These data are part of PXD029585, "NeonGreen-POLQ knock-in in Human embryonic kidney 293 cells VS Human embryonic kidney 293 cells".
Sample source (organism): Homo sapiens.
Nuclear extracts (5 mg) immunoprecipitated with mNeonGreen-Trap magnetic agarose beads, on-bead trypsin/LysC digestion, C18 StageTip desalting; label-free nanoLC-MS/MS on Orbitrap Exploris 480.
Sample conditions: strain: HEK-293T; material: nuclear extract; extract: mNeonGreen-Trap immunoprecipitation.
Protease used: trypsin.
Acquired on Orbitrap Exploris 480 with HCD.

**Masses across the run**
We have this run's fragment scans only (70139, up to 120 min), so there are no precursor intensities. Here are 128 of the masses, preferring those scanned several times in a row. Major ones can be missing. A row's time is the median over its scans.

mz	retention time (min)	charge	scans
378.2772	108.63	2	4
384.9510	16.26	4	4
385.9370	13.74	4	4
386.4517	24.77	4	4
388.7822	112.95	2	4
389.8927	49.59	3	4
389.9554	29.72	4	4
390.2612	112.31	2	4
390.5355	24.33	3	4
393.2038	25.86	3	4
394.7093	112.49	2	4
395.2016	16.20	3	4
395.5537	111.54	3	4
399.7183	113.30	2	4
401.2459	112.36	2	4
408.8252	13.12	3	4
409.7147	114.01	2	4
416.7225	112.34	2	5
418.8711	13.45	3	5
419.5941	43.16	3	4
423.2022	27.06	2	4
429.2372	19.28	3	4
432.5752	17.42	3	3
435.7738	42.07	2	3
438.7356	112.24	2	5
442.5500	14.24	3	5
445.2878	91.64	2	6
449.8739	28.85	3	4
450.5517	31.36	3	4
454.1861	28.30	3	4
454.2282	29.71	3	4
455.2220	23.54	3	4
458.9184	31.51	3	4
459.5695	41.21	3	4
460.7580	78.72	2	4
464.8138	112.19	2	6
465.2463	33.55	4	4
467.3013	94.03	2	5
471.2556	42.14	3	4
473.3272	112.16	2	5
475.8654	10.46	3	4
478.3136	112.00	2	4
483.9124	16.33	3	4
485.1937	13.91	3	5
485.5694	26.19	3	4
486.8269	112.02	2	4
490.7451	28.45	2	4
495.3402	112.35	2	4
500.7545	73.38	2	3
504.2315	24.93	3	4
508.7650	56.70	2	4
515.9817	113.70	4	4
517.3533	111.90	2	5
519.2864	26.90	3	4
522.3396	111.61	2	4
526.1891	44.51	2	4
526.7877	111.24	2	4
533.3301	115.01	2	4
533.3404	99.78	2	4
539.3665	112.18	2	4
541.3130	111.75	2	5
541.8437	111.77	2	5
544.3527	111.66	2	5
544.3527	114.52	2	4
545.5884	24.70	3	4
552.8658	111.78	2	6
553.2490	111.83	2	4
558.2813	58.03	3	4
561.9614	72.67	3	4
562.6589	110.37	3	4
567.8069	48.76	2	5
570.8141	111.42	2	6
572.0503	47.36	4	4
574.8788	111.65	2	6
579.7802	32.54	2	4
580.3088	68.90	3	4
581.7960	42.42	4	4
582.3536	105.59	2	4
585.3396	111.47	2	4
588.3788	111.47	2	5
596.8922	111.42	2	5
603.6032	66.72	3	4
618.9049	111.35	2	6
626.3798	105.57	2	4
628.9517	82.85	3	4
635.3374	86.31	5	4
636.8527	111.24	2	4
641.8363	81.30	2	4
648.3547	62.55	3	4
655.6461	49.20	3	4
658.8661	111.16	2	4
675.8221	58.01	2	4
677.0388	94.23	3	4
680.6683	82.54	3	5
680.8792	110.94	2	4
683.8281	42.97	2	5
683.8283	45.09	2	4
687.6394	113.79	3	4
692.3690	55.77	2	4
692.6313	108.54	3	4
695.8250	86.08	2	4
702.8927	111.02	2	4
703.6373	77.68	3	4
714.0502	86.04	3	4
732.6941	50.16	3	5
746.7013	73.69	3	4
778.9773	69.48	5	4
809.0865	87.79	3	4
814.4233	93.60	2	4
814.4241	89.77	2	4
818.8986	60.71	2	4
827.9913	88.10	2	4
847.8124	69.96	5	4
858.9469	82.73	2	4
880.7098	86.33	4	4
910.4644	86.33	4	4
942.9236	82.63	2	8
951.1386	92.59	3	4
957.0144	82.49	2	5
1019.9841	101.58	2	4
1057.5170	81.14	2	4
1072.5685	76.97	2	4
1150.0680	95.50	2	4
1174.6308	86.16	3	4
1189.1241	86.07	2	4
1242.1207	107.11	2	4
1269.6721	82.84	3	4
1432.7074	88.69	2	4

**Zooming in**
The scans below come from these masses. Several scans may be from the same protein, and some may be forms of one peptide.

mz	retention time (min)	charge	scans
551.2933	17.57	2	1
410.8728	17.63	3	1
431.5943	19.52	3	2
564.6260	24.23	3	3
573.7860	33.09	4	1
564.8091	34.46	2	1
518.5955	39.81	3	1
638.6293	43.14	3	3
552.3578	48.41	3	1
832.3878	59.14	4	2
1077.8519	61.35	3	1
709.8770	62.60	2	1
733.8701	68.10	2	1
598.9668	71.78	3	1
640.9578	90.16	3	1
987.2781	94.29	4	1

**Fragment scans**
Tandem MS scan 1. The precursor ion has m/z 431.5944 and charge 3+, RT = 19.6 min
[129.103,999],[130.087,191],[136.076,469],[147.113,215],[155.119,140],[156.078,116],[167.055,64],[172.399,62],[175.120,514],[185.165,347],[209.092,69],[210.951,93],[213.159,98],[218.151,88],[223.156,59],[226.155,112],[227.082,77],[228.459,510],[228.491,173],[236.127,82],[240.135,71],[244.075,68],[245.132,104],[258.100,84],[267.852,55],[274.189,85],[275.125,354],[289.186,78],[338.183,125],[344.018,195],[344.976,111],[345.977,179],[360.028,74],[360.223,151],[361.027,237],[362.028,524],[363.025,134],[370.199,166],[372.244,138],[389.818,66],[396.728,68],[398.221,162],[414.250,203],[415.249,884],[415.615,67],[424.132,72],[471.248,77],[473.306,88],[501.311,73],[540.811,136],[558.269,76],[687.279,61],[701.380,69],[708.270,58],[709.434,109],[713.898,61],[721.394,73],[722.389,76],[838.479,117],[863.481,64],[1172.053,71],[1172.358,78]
Assigned peaks:
y1-H2O	129.103
y1-NH3	130.087
y1	147.113
a2	185.165
b2	213.159
y2	218.151
y3	289.186
y4	360.223
y5	473.306
y10^2	540.811
y7	709.434
b6	721.394
y8	838.479
Match: VINKEHVLAAAK
Confidence in the match: near certain, 99%
Source protein: Centromere protein W (CENPW, Q5EE01)

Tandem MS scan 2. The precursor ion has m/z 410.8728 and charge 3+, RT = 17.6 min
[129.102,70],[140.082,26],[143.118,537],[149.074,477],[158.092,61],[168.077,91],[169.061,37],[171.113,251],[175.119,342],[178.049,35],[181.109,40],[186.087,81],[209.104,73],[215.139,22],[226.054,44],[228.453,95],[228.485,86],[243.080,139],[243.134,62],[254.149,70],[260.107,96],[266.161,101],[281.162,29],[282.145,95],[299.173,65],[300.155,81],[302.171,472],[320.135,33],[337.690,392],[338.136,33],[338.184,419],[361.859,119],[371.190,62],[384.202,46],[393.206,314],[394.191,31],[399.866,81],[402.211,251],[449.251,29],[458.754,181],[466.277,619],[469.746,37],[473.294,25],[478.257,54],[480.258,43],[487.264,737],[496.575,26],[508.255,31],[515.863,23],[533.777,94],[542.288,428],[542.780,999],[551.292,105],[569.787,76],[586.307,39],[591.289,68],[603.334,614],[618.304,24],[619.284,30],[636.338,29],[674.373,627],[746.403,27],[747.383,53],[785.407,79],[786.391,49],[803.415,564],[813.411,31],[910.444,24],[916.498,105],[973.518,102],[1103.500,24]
Assigned peaks: nothing assigned
Match: no reliable match

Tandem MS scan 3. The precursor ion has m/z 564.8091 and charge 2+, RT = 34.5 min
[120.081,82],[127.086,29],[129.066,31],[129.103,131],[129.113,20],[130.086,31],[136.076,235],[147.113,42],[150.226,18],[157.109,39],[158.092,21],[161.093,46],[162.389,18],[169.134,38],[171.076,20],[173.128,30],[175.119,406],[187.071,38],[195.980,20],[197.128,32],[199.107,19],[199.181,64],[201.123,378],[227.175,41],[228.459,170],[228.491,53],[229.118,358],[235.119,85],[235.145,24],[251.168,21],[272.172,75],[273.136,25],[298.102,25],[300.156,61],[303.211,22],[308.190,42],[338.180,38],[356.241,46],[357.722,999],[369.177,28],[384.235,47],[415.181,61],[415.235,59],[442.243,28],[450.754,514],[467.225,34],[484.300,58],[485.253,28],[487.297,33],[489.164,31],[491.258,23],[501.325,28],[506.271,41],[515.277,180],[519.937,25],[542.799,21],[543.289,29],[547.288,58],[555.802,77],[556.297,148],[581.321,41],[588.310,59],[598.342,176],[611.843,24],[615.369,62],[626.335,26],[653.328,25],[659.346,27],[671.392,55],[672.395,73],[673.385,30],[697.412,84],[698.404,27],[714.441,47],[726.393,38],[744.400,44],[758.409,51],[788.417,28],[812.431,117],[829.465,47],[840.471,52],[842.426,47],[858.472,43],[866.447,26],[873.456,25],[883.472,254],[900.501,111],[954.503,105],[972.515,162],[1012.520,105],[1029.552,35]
Assigned peaks:
imm(R)	129.113
y1-H2O	157.109
y1-NH3	158.092
y1	175.119
int. AD	187.071
a2	201.123
b2	229.118
b3	300.156
y5^2	308.190
y6^2	357.722
b4	415.181
y7^2	415.235
y8-NH3^2	442.243
y8^2	450.754
y4-NH3	484.300
y4	501.325
y9-H2O^2	506.271
y9^2	515.277
precursor-H2O^2	555.802
precursor-NH3^2	556.297
y5-NH3	598.342
y5	615.369
y6-NH3	697.412
y6	714.441
y7-NH3	812.431
y7	829.465
y8-NH3	883.472
y8	900.501
b9	954.503
y9-NH3	1012.520
y9	1029.552
Match: VEADVNGLRR
Confidence in the match: near certain, 99%
Source protein: Keratin, type I cytoskeletal 16 (KRT16, P08779) (or a close relative), a common contaminant

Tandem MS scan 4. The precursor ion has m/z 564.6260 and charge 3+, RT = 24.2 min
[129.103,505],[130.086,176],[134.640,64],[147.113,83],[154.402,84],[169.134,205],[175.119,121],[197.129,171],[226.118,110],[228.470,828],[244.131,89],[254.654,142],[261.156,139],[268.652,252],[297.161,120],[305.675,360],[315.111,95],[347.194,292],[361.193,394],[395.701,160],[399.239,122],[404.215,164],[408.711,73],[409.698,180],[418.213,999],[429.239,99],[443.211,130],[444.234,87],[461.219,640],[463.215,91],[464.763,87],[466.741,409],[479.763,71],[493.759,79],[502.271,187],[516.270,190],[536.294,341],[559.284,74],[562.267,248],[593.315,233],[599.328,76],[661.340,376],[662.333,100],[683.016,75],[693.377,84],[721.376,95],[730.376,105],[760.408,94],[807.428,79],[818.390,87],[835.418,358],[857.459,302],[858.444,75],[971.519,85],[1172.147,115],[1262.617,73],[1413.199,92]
Assigned peaks:
y1-H2O	129.103
y1-NH3	130.086
y1	147.113
int. PV-CO	169.134
int. PV	197.129
y2-NH3	244.131
y2	261.156
b4^2	268.652
b5^2	297.161
int. PCN	315.111
b6^2	361.193
b3	399.239
b7-NH3^2	409.698
b7^2	418.213
y8^2	429.239
y4-H2O	443.211
y4	461.219
b8^2	466.741
b9^2	516.270
b4	536.294
y5	562.267
b5	593.315
y6	661.340
a6	693.377
b6	721.376
y7	760.408
a7	807.428
b7-NH3	818.390
b7	835.418
y8	857.459
Match: RELHGQNPVVTPCNK
Confidence in the match: near certain, 99%
Source protein: Cleavage and polyadenylation specificity factor subunit 6 (CPSF6, Q16630)

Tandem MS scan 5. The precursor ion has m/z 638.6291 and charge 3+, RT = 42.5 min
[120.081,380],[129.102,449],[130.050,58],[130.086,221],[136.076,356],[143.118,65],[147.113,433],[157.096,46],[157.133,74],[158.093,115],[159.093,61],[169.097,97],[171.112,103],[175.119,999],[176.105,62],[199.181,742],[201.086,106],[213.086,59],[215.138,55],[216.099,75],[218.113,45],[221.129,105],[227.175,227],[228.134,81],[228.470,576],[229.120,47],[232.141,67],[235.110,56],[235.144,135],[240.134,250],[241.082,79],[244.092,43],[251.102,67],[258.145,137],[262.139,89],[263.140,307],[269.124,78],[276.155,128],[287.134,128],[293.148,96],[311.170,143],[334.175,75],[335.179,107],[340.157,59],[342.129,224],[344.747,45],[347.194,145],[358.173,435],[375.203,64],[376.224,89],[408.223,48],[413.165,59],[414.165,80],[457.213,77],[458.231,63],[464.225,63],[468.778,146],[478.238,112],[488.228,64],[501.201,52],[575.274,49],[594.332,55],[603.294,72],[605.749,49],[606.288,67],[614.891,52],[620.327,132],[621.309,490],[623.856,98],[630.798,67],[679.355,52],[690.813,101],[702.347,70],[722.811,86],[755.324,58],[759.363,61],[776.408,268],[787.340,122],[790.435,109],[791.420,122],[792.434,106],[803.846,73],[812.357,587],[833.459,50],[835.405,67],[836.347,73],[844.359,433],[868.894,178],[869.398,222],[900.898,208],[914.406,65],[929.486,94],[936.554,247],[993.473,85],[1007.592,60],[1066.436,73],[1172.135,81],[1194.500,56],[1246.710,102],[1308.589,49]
Assigned peaks:
y1-H2O	129.102
y1-NH3	130.086
imm(Y)	136.076
y1	147.113
a2	199.181
b2	227.175
y2-H2O	258.145
y2	276.155
y3	347.194
y4	478.238
y5	606.288
y11-CH4SO^2	690.813
y11^2	722.811
y12^2	787.340
y13-CH4SO^2	812.357
y13^2	844.359
y14-CH4SO^2	868.894
y14-CH4SO^2 13C	869.398
y14^2	900.898
b10	1308.589
Match: ILNEM(ox)RDQYEQMAEK
Confidence in the match: very likely, 95%
Source protein: Keratin, type I cytoskeletal 16 (KRT16, P08779) (or a close relative), a common contaminant

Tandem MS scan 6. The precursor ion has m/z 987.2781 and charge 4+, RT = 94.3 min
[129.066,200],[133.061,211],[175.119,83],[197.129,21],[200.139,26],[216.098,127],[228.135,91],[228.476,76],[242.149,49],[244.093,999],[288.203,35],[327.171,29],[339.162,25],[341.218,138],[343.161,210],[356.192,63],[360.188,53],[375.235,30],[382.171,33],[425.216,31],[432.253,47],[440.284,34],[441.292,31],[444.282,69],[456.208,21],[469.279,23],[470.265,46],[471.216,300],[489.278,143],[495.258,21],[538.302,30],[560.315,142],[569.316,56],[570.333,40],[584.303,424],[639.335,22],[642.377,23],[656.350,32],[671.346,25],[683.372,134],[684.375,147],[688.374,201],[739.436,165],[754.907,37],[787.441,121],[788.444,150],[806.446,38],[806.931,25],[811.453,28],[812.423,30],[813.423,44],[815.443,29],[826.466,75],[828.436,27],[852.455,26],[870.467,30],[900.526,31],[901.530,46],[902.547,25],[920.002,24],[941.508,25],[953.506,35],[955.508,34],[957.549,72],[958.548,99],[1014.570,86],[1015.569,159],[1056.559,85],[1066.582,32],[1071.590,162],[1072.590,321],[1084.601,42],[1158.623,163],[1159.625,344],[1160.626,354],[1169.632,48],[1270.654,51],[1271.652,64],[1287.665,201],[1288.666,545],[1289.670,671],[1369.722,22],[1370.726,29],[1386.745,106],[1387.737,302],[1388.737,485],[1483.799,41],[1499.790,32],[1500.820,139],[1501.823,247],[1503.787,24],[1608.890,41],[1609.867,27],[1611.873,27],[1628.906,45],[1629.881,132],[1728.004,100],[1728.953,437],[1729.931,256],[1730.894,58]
Assigned peaks:
b2-H2O	197.129
b6-H2O	425.216
y4	444.282
y6	642.377
y7	739.436
y8	826.466
b10-H2O	852.455
b10	870.467
b11-H2O	953.506
y9	955.508
y10	1056.559
b12-H2O	1066.582
b12	1084.601
y11	1169.632
y15	1608.890
Match: LTGGGGNVTLTLPVNNLVNASDTGAPTQLLTESPPTPLSK picked at isotope +1
Confidence in the match: very likely, 90%
Source protein: Transcription factor Sp2 (SP2, Q02086)

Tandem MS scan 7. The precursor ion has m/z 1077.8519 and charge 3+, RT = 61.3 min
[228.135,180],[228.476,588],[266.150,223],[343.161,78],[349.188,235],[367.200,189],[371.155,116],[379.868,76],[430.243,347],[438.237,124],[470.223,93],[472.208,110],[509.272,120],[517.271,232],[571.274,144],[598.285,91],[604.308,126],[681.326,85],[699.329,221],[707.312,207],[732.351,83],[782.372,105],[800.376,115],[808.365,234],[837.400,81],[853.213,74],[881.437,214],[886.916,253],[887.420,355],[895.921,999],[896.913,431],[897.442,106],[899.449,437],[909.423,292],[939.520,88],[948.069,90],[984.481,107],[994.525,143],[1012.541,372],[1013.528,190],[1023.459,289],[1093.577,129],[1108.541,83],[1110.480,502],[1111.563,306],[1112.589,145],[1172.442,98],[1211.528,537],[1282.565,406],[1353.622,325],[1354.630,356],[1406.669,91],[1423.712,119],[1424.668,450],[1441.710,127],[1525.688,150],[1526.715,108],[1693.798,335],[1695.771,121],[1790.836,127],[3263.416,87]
Assigned peaks:
int. VQ	228.135
int. PPA	266.150
b4	343.161
int. PPAT	367.200
int. PSGE	371.155
y4	430.243
int. PPATA	438.237
int. PSGEV	470.223
b5	472.208
int. PPATAA	509.272
y5	517.271
b6	571.274
int. PSGEVQ	598.285
y6	604.308
b7-H2O	681.326
b7	699.329
y7	707.312
b8-H2O	782.372
b8	800.376
y8	808.365
b9-H2O	881.437
y19-H2O^2	886.916
y19-NH3^2	887.420
y19^2	895.921
b9	899.449
y9	909.423
b10-H2O	994.525
b10	1012.541
y10	1023.459
b11-H2O	1093.577
y11	1110.480
y12	1211.528
y13	1282.565
y14	1353.622
y14 13C	1354.630
b14-H2O	1423.712
y15	1424.668
b14	1441.710
y16	1525.688
y18	1693.798
y19	1790.836
Match: TPSGEVQTVLVQDSPPATAAATSNTTCSSPASR
Confidence in the match: near certain, 99%
Source protein: Transcription factor Sp2 (SP2, Q02086)

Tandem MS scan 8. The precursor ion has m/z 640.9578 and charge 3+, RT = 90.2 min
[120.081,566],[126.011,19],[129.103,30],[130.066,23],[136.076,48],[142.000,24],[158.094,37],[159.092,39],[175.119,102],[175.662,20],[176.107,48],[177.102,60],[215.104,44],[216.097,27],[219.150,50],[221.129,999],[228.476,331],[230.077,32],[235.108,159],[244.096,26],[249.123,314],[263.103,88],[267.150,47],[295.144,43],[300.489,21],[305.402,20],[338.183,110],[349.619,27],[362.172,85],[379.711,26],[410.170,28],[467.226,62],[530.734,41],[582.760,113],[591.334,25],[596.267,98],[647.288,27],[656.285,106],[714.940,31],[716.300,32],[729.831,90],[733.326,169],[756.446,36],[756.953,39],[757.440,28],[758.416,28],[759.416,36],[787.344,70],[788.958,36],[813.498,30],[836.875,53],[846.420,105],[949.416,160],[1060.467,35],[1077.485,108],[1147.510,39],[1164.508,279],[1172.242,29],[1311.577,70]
Assigned peaks:
imm(F)	120.081
imm(Y)	136.076
y1-NH3	158.094
y1	175.119
int. VD	215.104
int. SQ	216.097
a2	221.129
int. FS	235.108
b2	249.123
int. DF	263.103
int. FF-CO	267.150
int. FF	295.144
y2	338.183
int. FVD	362.172
int. DFF	410.170
y3	467.226
y8-NH3^2	530.734
y9^2	582.760
y4	596.267
y10-H2O^2	647.288
y10^2	656.285
y5-NH3	716.300
y11^2	729.831
y5	733.326
y12^2	787.344
y13^2	836.875
y6	846.420
y7	949.416
y8-NH3	1060.467
y8	1077.485
y9	1164.508
y10	1311.577
Match: TFVDFFSQCLHEEYR
Confidence in the match: near certain, 99%
Source protein: Very-long-chain 3-oxoacyl-CoA reductase (HSD17B12, Q53GQ0)

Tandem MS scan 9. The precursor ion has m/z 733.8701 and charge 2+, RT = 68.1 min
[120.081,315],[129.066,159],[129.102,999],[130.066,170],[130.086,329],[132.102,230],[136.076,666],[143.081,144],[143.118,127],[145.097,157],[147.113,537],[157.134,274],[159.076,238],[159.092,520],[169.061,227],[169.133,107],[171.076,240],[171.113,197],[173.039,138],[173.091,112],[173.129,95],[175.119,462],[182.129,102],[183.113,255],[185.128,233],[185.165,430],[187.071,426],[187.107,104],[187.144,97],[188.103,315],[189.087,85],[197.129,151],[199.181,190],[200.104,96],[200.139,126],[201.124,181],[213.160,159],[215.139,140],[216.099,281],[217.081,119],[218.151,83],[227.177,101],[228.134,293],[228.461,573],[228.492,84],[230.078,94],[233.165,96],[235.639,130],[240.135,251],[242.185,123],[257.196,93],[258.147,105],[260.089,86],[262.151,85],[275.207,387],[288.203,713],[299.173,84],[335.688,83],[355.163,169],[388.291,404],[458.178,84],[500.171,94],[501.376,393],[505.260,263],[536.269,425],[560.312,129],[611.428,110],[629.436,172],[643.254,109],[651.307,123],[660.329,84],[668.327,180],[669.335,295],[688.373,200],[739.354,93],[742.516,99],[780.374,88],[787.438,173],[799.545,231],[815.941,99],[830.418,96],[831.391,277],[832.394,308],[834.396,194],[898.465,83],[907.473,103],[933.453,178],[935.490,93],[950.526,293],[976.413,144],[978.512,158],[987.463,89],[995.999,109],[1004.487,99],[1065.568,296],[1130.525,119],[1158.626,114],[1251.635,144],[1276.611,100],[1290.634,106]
Assigned peaks:
y1-H2O	129.102
y1-NH3	130.086
y1	147.113
imm(W)	159.092
a2	188.103
b2	216.099
y2-H2O	257.196
y2	275.207
int. GLQ	299.173
y3	388.291
b4-NH3	500.171
y4	501.376
y5	629.436
y11-NH3^2	668.327
y6	742.516
y7	799.545
y8	950.526
y9	1065.568
y10	1251.635
Match: NTWDC(triox)GLQILKK
Confidence in the match: very likely, 90%
Source protein: Tricarboxylate transport protein, mitochondrial (SLC25A1, P53007)

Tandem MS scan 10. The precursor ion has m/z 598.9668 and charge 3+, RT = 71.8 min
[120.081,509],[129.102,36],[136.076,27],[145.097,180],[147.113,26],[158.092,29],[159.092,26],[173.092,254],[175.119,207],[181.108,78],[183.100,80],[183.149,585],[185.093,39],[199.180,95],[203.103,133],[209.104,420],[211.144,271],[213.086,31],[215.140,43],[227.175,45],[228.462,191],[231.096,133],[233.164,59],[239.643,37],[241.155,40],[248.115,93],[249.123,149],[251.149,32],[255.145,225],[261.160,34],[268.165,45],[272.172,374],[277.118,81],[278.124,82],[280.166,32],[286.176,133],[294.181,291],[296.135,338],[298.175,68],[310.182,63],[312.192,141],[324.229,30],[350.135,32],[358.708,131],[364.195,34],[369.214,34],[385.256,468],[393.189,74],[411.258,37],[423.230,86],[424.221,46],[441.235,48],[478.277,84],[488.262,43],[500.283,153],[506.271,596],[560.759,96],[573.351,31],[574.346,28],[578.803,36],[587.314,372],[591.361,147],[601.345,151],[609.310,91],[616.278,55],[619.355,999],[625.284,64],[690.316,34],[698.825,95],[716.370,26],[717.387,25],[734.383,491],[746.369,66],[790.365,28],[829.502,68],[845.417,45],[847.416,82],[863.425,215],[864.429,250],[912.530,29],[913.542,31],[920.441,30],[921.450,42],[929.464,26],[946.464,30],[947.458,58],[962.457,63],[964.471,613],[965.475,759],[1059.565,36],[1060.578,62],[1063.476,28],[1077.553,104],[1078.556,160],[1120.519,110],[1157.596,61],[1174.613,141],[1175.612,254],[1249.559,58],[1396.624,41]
Assigned peaks:
imm(F)	120.081
a2	145.097
y1-NH3	158.092
imm(W)	159.092
b2	173.092
y1	175.119
b3-H2O	268.165
b3	286.176
y3	423.230
y6^2	424.221
y9^2	560.759
y4	609.310
y10-H2O^2	616.278
y10^2	625.284
y11-NH3^2	690.316
y11^2	698.825
y5	746.369
y6	847.416
y7	962.457
y8	1063.476
y9	1120.519
y10	1249.559
y11	1396.624
Match: TALIFEGTDTHWTFR
Confidence in the match: near certain, 99%
Source protein: Long-chain fatty acid transport protein 4 (SLC27A4, Q6P1M0)
Probably co-isolated: HASPILPITEFSDIPR (3+), giving b2 209.104, y2 272.172, b3 296.135, y3 385.256, b4 393.189, y4 500.283, b5 506.271, y5 587.314, b6 619.355, y6 734.383, y7 863.425, y8 964.471, y9 1077.553, y10 1174.613

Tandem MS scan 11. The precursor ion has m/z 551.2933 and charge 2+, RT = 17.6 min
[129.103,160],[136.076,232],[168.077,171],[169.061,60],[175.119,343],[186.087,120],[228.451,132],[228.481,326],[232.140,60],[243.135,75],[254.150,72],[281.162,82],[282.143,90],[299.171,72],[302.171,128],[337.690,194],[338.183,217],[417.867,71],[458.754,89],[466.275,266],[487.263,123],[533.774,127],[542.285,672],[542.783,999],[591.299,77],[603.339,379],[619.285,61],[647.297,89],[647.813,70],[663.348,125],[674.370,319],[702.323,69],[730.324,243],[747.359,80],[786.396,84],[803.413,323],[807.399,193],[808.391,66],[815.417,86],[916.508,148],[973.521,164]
Assigned peaks:
imm(Y)	136.076
b2-H2O	168.077
b2-NH3	169.061
y1	175.119
b2	186.087
int. LE	243.135
b3-H2O	281.162
b3-NH3	282.143
b3	299.171
y4^2	302.171
y5^2	337.690
y2	338.183
y7^2	458.754
y3	466.275
y8^2	487.263
precursor-H2O^2	542.285
precursor-NH3^2	542.783
y4	603.339
b6-NH3	619.285
y5	674.370
y6-NH3	786.396
y6	803.413
y7	916.508
y8	973.521
Match: QGLEAHKYR
Confidence in the match: near certain, 99%
Source protein: Tricarboxylate transport protein, mitochondrial (SLC25A1, P53007)

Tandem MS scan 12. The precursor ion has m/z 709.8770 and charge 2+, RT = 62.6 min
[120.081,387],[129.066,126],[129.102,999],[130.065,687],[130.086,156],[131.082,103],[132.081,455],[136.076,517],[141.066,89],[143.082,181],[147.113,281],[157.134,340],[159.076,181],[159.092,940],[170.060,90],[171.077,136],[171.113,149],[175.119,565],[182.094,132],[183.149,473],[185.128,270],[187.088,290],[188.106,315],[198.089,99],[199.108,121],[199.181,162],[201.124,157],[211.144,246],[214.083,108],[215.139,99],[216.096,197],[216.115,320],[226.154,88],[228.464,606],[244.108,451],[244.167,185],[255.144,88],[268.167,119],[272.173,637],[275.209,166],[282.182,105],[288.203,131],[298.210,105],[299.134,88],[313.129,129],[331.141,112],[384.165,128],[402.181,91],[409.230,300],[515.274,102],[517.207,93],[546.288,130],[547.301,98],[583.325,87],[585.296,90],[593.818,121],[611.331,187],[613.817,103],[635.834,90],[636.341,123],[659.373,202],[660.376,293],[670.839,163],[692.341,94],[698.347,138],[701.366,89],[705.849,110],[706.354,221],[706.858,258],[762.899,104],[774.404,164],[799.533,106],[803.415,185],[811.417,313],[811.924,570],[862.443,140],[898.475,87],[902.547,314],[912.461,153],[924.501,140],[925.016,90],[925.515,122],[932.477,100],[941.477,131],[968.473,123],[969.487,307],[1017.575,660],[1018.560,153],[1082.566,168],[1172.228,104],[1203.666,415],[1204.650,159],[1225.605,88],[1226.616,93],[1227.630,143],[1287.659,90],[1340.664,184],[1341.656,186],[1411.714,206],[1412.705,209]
Compared with scan 9, the neutral mass is about 47.99 Da lighter. Recurring here: that scan's b2, y1, y2 and y7. Moved by the same mass: that scan's y8 to 902.547, y9 to 1017.575, y10 to 1203.666.
Assigned peaks:
y1-H2O	129.102
y1-NH3	130.086
y1	147.113
imm(W)	159.092
a2	188.106
b2-H2O	198.089
b2	216.096
y2	275.209
b3-H2O	384.165
b3	402.181
b4	517.207
y10-NH3^2	593.818
precursor-NH3^2	701.366
y7	799.533
y8	902.547
y9	1017.575
y10	1203.666
y11-NH3	1287.659
Match: NTWDCGLQILKK
Confidence in the match: near certain, 99%
Source protein: Tricarboxylate transport protein, mitochondrial (SLC25A1, P53007)

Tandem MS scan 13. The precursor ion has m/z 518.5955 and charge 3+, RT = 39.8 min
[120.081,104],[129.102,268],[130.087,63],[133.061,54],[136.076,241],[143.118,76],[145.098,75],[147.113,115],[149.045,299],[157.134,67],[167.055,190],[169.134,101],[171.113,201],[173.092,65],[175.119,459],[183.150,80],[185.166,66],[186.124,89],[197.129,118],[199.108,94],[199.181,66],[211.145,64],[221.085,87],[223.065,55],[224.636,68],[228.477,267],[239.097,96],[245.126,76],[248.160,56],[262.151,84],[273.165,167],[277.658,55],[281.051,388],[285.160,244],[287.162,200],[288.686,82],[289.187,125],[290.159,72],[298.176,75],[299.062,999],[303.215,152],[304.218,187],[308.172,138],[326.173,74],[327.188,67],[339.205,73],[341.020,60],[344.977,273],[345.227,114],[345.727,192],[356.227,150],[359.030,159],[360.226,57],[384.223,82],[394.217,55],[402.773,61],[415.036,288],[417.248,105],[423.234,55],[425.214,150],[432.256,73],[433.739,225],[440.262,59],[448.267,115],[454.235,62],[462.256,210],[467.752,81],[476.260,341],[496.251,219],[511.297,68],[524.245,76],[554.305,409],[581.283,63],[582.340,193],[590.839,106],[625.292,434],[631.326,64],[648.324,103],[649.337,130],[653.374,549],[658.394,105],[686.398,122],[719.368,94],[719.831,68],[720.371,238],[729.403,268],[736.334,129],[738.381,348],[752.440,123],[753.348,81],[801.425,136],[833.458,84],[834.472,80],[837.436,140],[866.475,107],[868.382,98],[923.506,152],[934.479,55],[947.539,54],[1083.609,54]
Assigned peaks:
imm(Y)	136.076
y1	175.119
y2-NH3	245.126
y2	262.151
b5^2	287.162
y3	425.214
a4	448.267
b4	476.260
y4	496.251
y5	625.292
b6	686.398
y6-NH3	736.334
y6	753.348
b7	801.425
y7	868.382
Match: GRYVPLDQEAYSR
Confidence in the match: near certain, 99%
Source protein: Long-chain fatty acid transport protein 4 (SLC27A4, Q6P1M0)

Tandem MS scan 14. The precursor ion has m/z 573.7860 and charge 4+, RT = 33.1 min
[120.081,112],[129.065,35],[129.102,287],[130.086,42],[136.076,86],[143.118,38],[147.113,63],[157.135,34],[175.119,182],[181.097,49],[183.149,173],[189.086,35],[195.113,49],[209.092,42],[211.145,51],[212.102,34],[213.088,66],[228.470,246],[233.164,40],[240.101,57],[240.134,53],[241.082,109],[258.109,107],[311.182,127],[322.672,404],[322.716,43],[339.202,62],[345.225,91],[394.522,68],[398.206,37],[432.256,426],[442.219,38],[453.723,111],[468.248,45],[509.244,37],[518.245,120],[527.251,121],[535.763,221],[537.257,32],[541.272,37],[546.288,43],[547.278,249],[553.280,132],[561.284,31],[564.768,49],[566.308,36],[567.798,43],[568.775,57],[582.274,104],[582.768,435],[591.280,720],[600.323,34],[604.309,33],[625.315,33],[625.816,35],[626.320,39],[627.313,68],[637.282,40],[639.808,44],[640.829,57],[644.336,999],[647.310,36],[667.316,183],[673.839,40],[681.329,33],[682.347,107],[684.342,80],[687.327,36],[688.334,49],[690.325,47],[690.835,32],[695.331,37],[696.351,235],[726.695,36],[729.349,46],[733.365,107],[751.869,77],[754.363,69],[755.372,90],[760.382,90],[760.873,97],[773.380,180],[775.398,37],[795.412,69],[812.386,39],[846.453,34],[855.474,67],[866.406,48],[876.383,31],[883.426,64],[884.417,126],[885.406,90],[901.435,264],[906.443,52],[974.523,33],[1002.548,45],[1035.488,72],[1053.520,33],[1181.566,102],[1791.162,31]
Assigned peaks:
y1	175.119
int. PL-CO	183.149
int. PL	211.145
int. PD	213.088
int. EQ	258.109
b3	311.182
y6^2	322.672
int. QPL	339.202
y3	345.225
b11^3	394.522
b8^2	398.206
y4	432.256
y8-H2O^2	442.219
b9-H2O^2	453.723
int. EQPL	468.248
b10-H2O^2	518.245
b10^2	527.251
y5	547.278
b11-H2O^2	582.274
b11-NH3^2	582.768
b11^2	591.280
y6-H2O	626.320
y6-NH3	627.313
b12^2	639.808
y6	644.336
b7	667.316
b13^2	696.351
b14-NH3^2	751.869
y7-H2O	755.372
b14^2	760.382
y7	773.380
b8	795.412
y8-H2O	883.426
y8-NH3	884.417
y8	901.435
b9-H2O	906.443
b10-H2O	1035.488
b11	1181.566
Match: GPRPSGDKEEQPLQEPDSGLR
Confidence in the match: near certain, 99%
Source protein: Tumor suppressor candidate gene 1 protein (TUSC1, Q2TAM9)
Probably co-isolated: RVQSEEM(ox)LEDKWR (3+), giving b6 729.349, y5 733.365, y6 846.453, b7 876.383

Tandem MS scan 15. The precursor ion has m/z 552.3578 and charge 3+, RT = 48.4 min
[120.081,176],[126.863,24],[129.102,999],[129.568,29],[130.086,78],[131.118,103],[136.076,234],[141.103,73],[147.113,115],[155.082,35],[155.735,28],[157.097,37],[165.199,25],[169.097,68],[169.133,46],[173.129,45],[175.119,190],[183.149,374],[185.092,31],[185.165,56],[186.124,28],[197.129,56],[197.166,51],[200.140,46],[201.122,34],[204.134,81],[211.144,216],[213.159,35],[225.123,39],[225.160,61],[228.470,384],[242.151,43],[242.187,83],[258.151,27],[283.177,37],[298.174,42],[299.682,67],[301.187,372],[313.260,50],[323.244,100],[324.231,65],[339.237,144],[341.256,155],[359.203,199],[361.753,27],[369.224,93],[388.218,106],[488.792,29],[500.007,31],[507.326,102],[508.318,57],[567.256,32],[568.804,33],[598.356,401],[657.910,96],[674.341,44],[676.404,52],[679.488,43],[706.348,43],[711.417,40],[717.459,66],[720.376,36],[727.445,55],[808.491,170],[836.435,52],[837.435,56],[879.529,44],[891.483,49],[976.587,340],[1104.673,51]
Assigned peaks:
y1-H2O	129.102
y1-NH3	130.086
y1	147.113
y2-H2O	186.124
y2	204.134
b4-NH3^2	211.144
b2-NH3	225.160
y5-H2O^2	242.151
b2	242.187
y3-H2O	283.177
int. PLS	298.174
y6^2	299.682
y3	301.187
a3	313.260
b3-H2O	323.244
b3-NH3	324.231
int. PIK	339.237
b3	341.256
y4	388.218
y10^2	488.792
int. PIKPA	507.326
y6	598.356
y13^2	657.910
b6	679.488
b14-H2O^2	717.459
y8	808.491
y9	879.529
y10	976.587
y11	1104.673
Match: KLVPIKPAPLPLSPGK
Confidence in the match: near certain, 99%
Source protein: Transcription factor Sp2 (SP2, Q02086)

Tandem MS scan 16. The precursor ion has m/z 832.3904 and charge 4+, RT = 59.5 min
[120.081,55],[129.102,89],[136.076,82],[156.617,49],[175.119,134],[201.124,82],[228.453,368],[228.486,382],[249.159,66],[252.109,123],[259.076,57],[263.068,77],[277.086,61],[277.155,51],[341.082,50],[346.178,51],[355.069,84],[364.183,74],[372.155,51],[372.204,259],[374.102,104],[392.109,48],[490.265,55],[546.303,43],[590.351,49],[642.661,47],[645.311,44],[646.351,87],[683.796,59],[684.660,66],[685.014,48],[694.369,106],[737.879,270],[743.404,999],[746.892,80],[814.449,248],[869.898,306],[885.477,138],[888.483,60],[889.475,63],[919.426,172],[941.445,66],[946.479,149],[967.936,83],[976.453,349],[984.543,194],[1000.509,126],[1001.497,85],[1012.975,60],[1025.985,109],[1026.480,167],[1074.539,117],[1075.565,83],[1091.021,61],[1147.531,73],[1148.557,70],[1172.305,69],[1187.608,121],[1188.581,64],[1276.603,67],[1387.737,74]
Assigned peaks:
y1	175.119
int. LS	201.124
b2	252.109
int. EM(ox)-H2O	259.076
int. M(ox)D	263.068
int. EM(ox)	277.086
y7^2	372.204
y4	490.265
y6	646.351
y7	743.404
y8	814.449
b16^2	869.898
y9	885.477
b17^2	919.426
b18-NH3^2	967.936
b18^2	976.453
y10	1000.509
b19^2	1025.985
b19^2 13C	1026.480
y11	1147.531
y12	1276.603
Match: NHEEEMLALRGQTGGDVNVEM(ox)DAAPGVDLSR
Confidence in the match: very likely, 90%
Source protein: Keratin, type I cytoskeletal 16 (KRT16, P08779) (or a close relative), a common contaminant

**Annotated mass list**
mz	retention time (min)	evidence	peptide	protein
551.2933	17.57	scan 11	QGLEAHKYR	SLC25A1
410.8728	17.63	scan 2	unlabelled	-
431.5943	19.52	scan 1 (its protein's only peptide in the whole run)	VINKEHVLAAAK	CENPW (rests on one peptide)
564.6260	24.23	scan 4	RELHGQNPVVTPCNK	CPSF6
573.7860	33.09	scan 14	GPRPSGDKEEQPLQEPDSGLR	TUSC1
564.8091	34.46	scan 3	VEADVNGLRR	KRT16 (or a close relative), a contaminant
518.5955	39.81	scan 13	GRYVPLDQEAYSR	SLC27A4
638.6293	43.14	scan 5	ILNEM(ox)RDQYEQMAEK	KRT16 (or a close relative), a contaminant
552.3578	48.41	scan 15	KLVPIKPAPLPLSPGK	SP2
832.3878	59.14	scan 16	NHEEEMLALRGQTGGDVNVEM(ox)DAAPGVDLSR	KRT16 (or a close relative), a contaminant
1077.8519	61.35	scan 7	TPSGEVQTVLVQDSPPATAAATSNTTCSSPASR	SP2
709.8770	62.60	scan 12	NTWDCGLQILKK	SLC25A1
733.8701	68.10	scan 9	NTWDC(triox)GLQILKK	SLC25A1
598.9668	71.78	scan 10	TALIFEGTDTHWTFR	SLC27A4
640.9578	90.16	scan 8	TFVDFFSQCLHEEYR	HSD17B12
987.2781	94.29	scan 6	LTGGGGNVTLTLPVNNLVNASDTGAPTQLLTESPPTPLSK picked at isotope +1	SP2

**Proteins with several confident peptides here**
- Scans 3, 5 and 16: 3 peptides of Keratin, type I cytoskeletal 16 (KRT16, P08779), a common contaminant. These scans cover residues 216-225 and 254-299 of its 473 residues. 1 of the peptides could also come from a close relative.
- Scans 6, 7 and 15: 3 peptides of Transcription factor Sp2 (SP2, Q02086). These scans cover residues 66-81, 203-242 and 358-390 of its 613 residues.
- Scans 9, 11 and 12: 2 peptides of Tricarboxylate transport protein, mitochondrial (SLC25A1, P53007). These scans cover residues 249-269 of its 311 residues.
- Scans 10 and 13: 2 peptides of Long-chain fatty acid transport protein 4 (SLC27A4, Q6P1M0). These scans cover residues 91-105 and 623-635 of its 643 residues.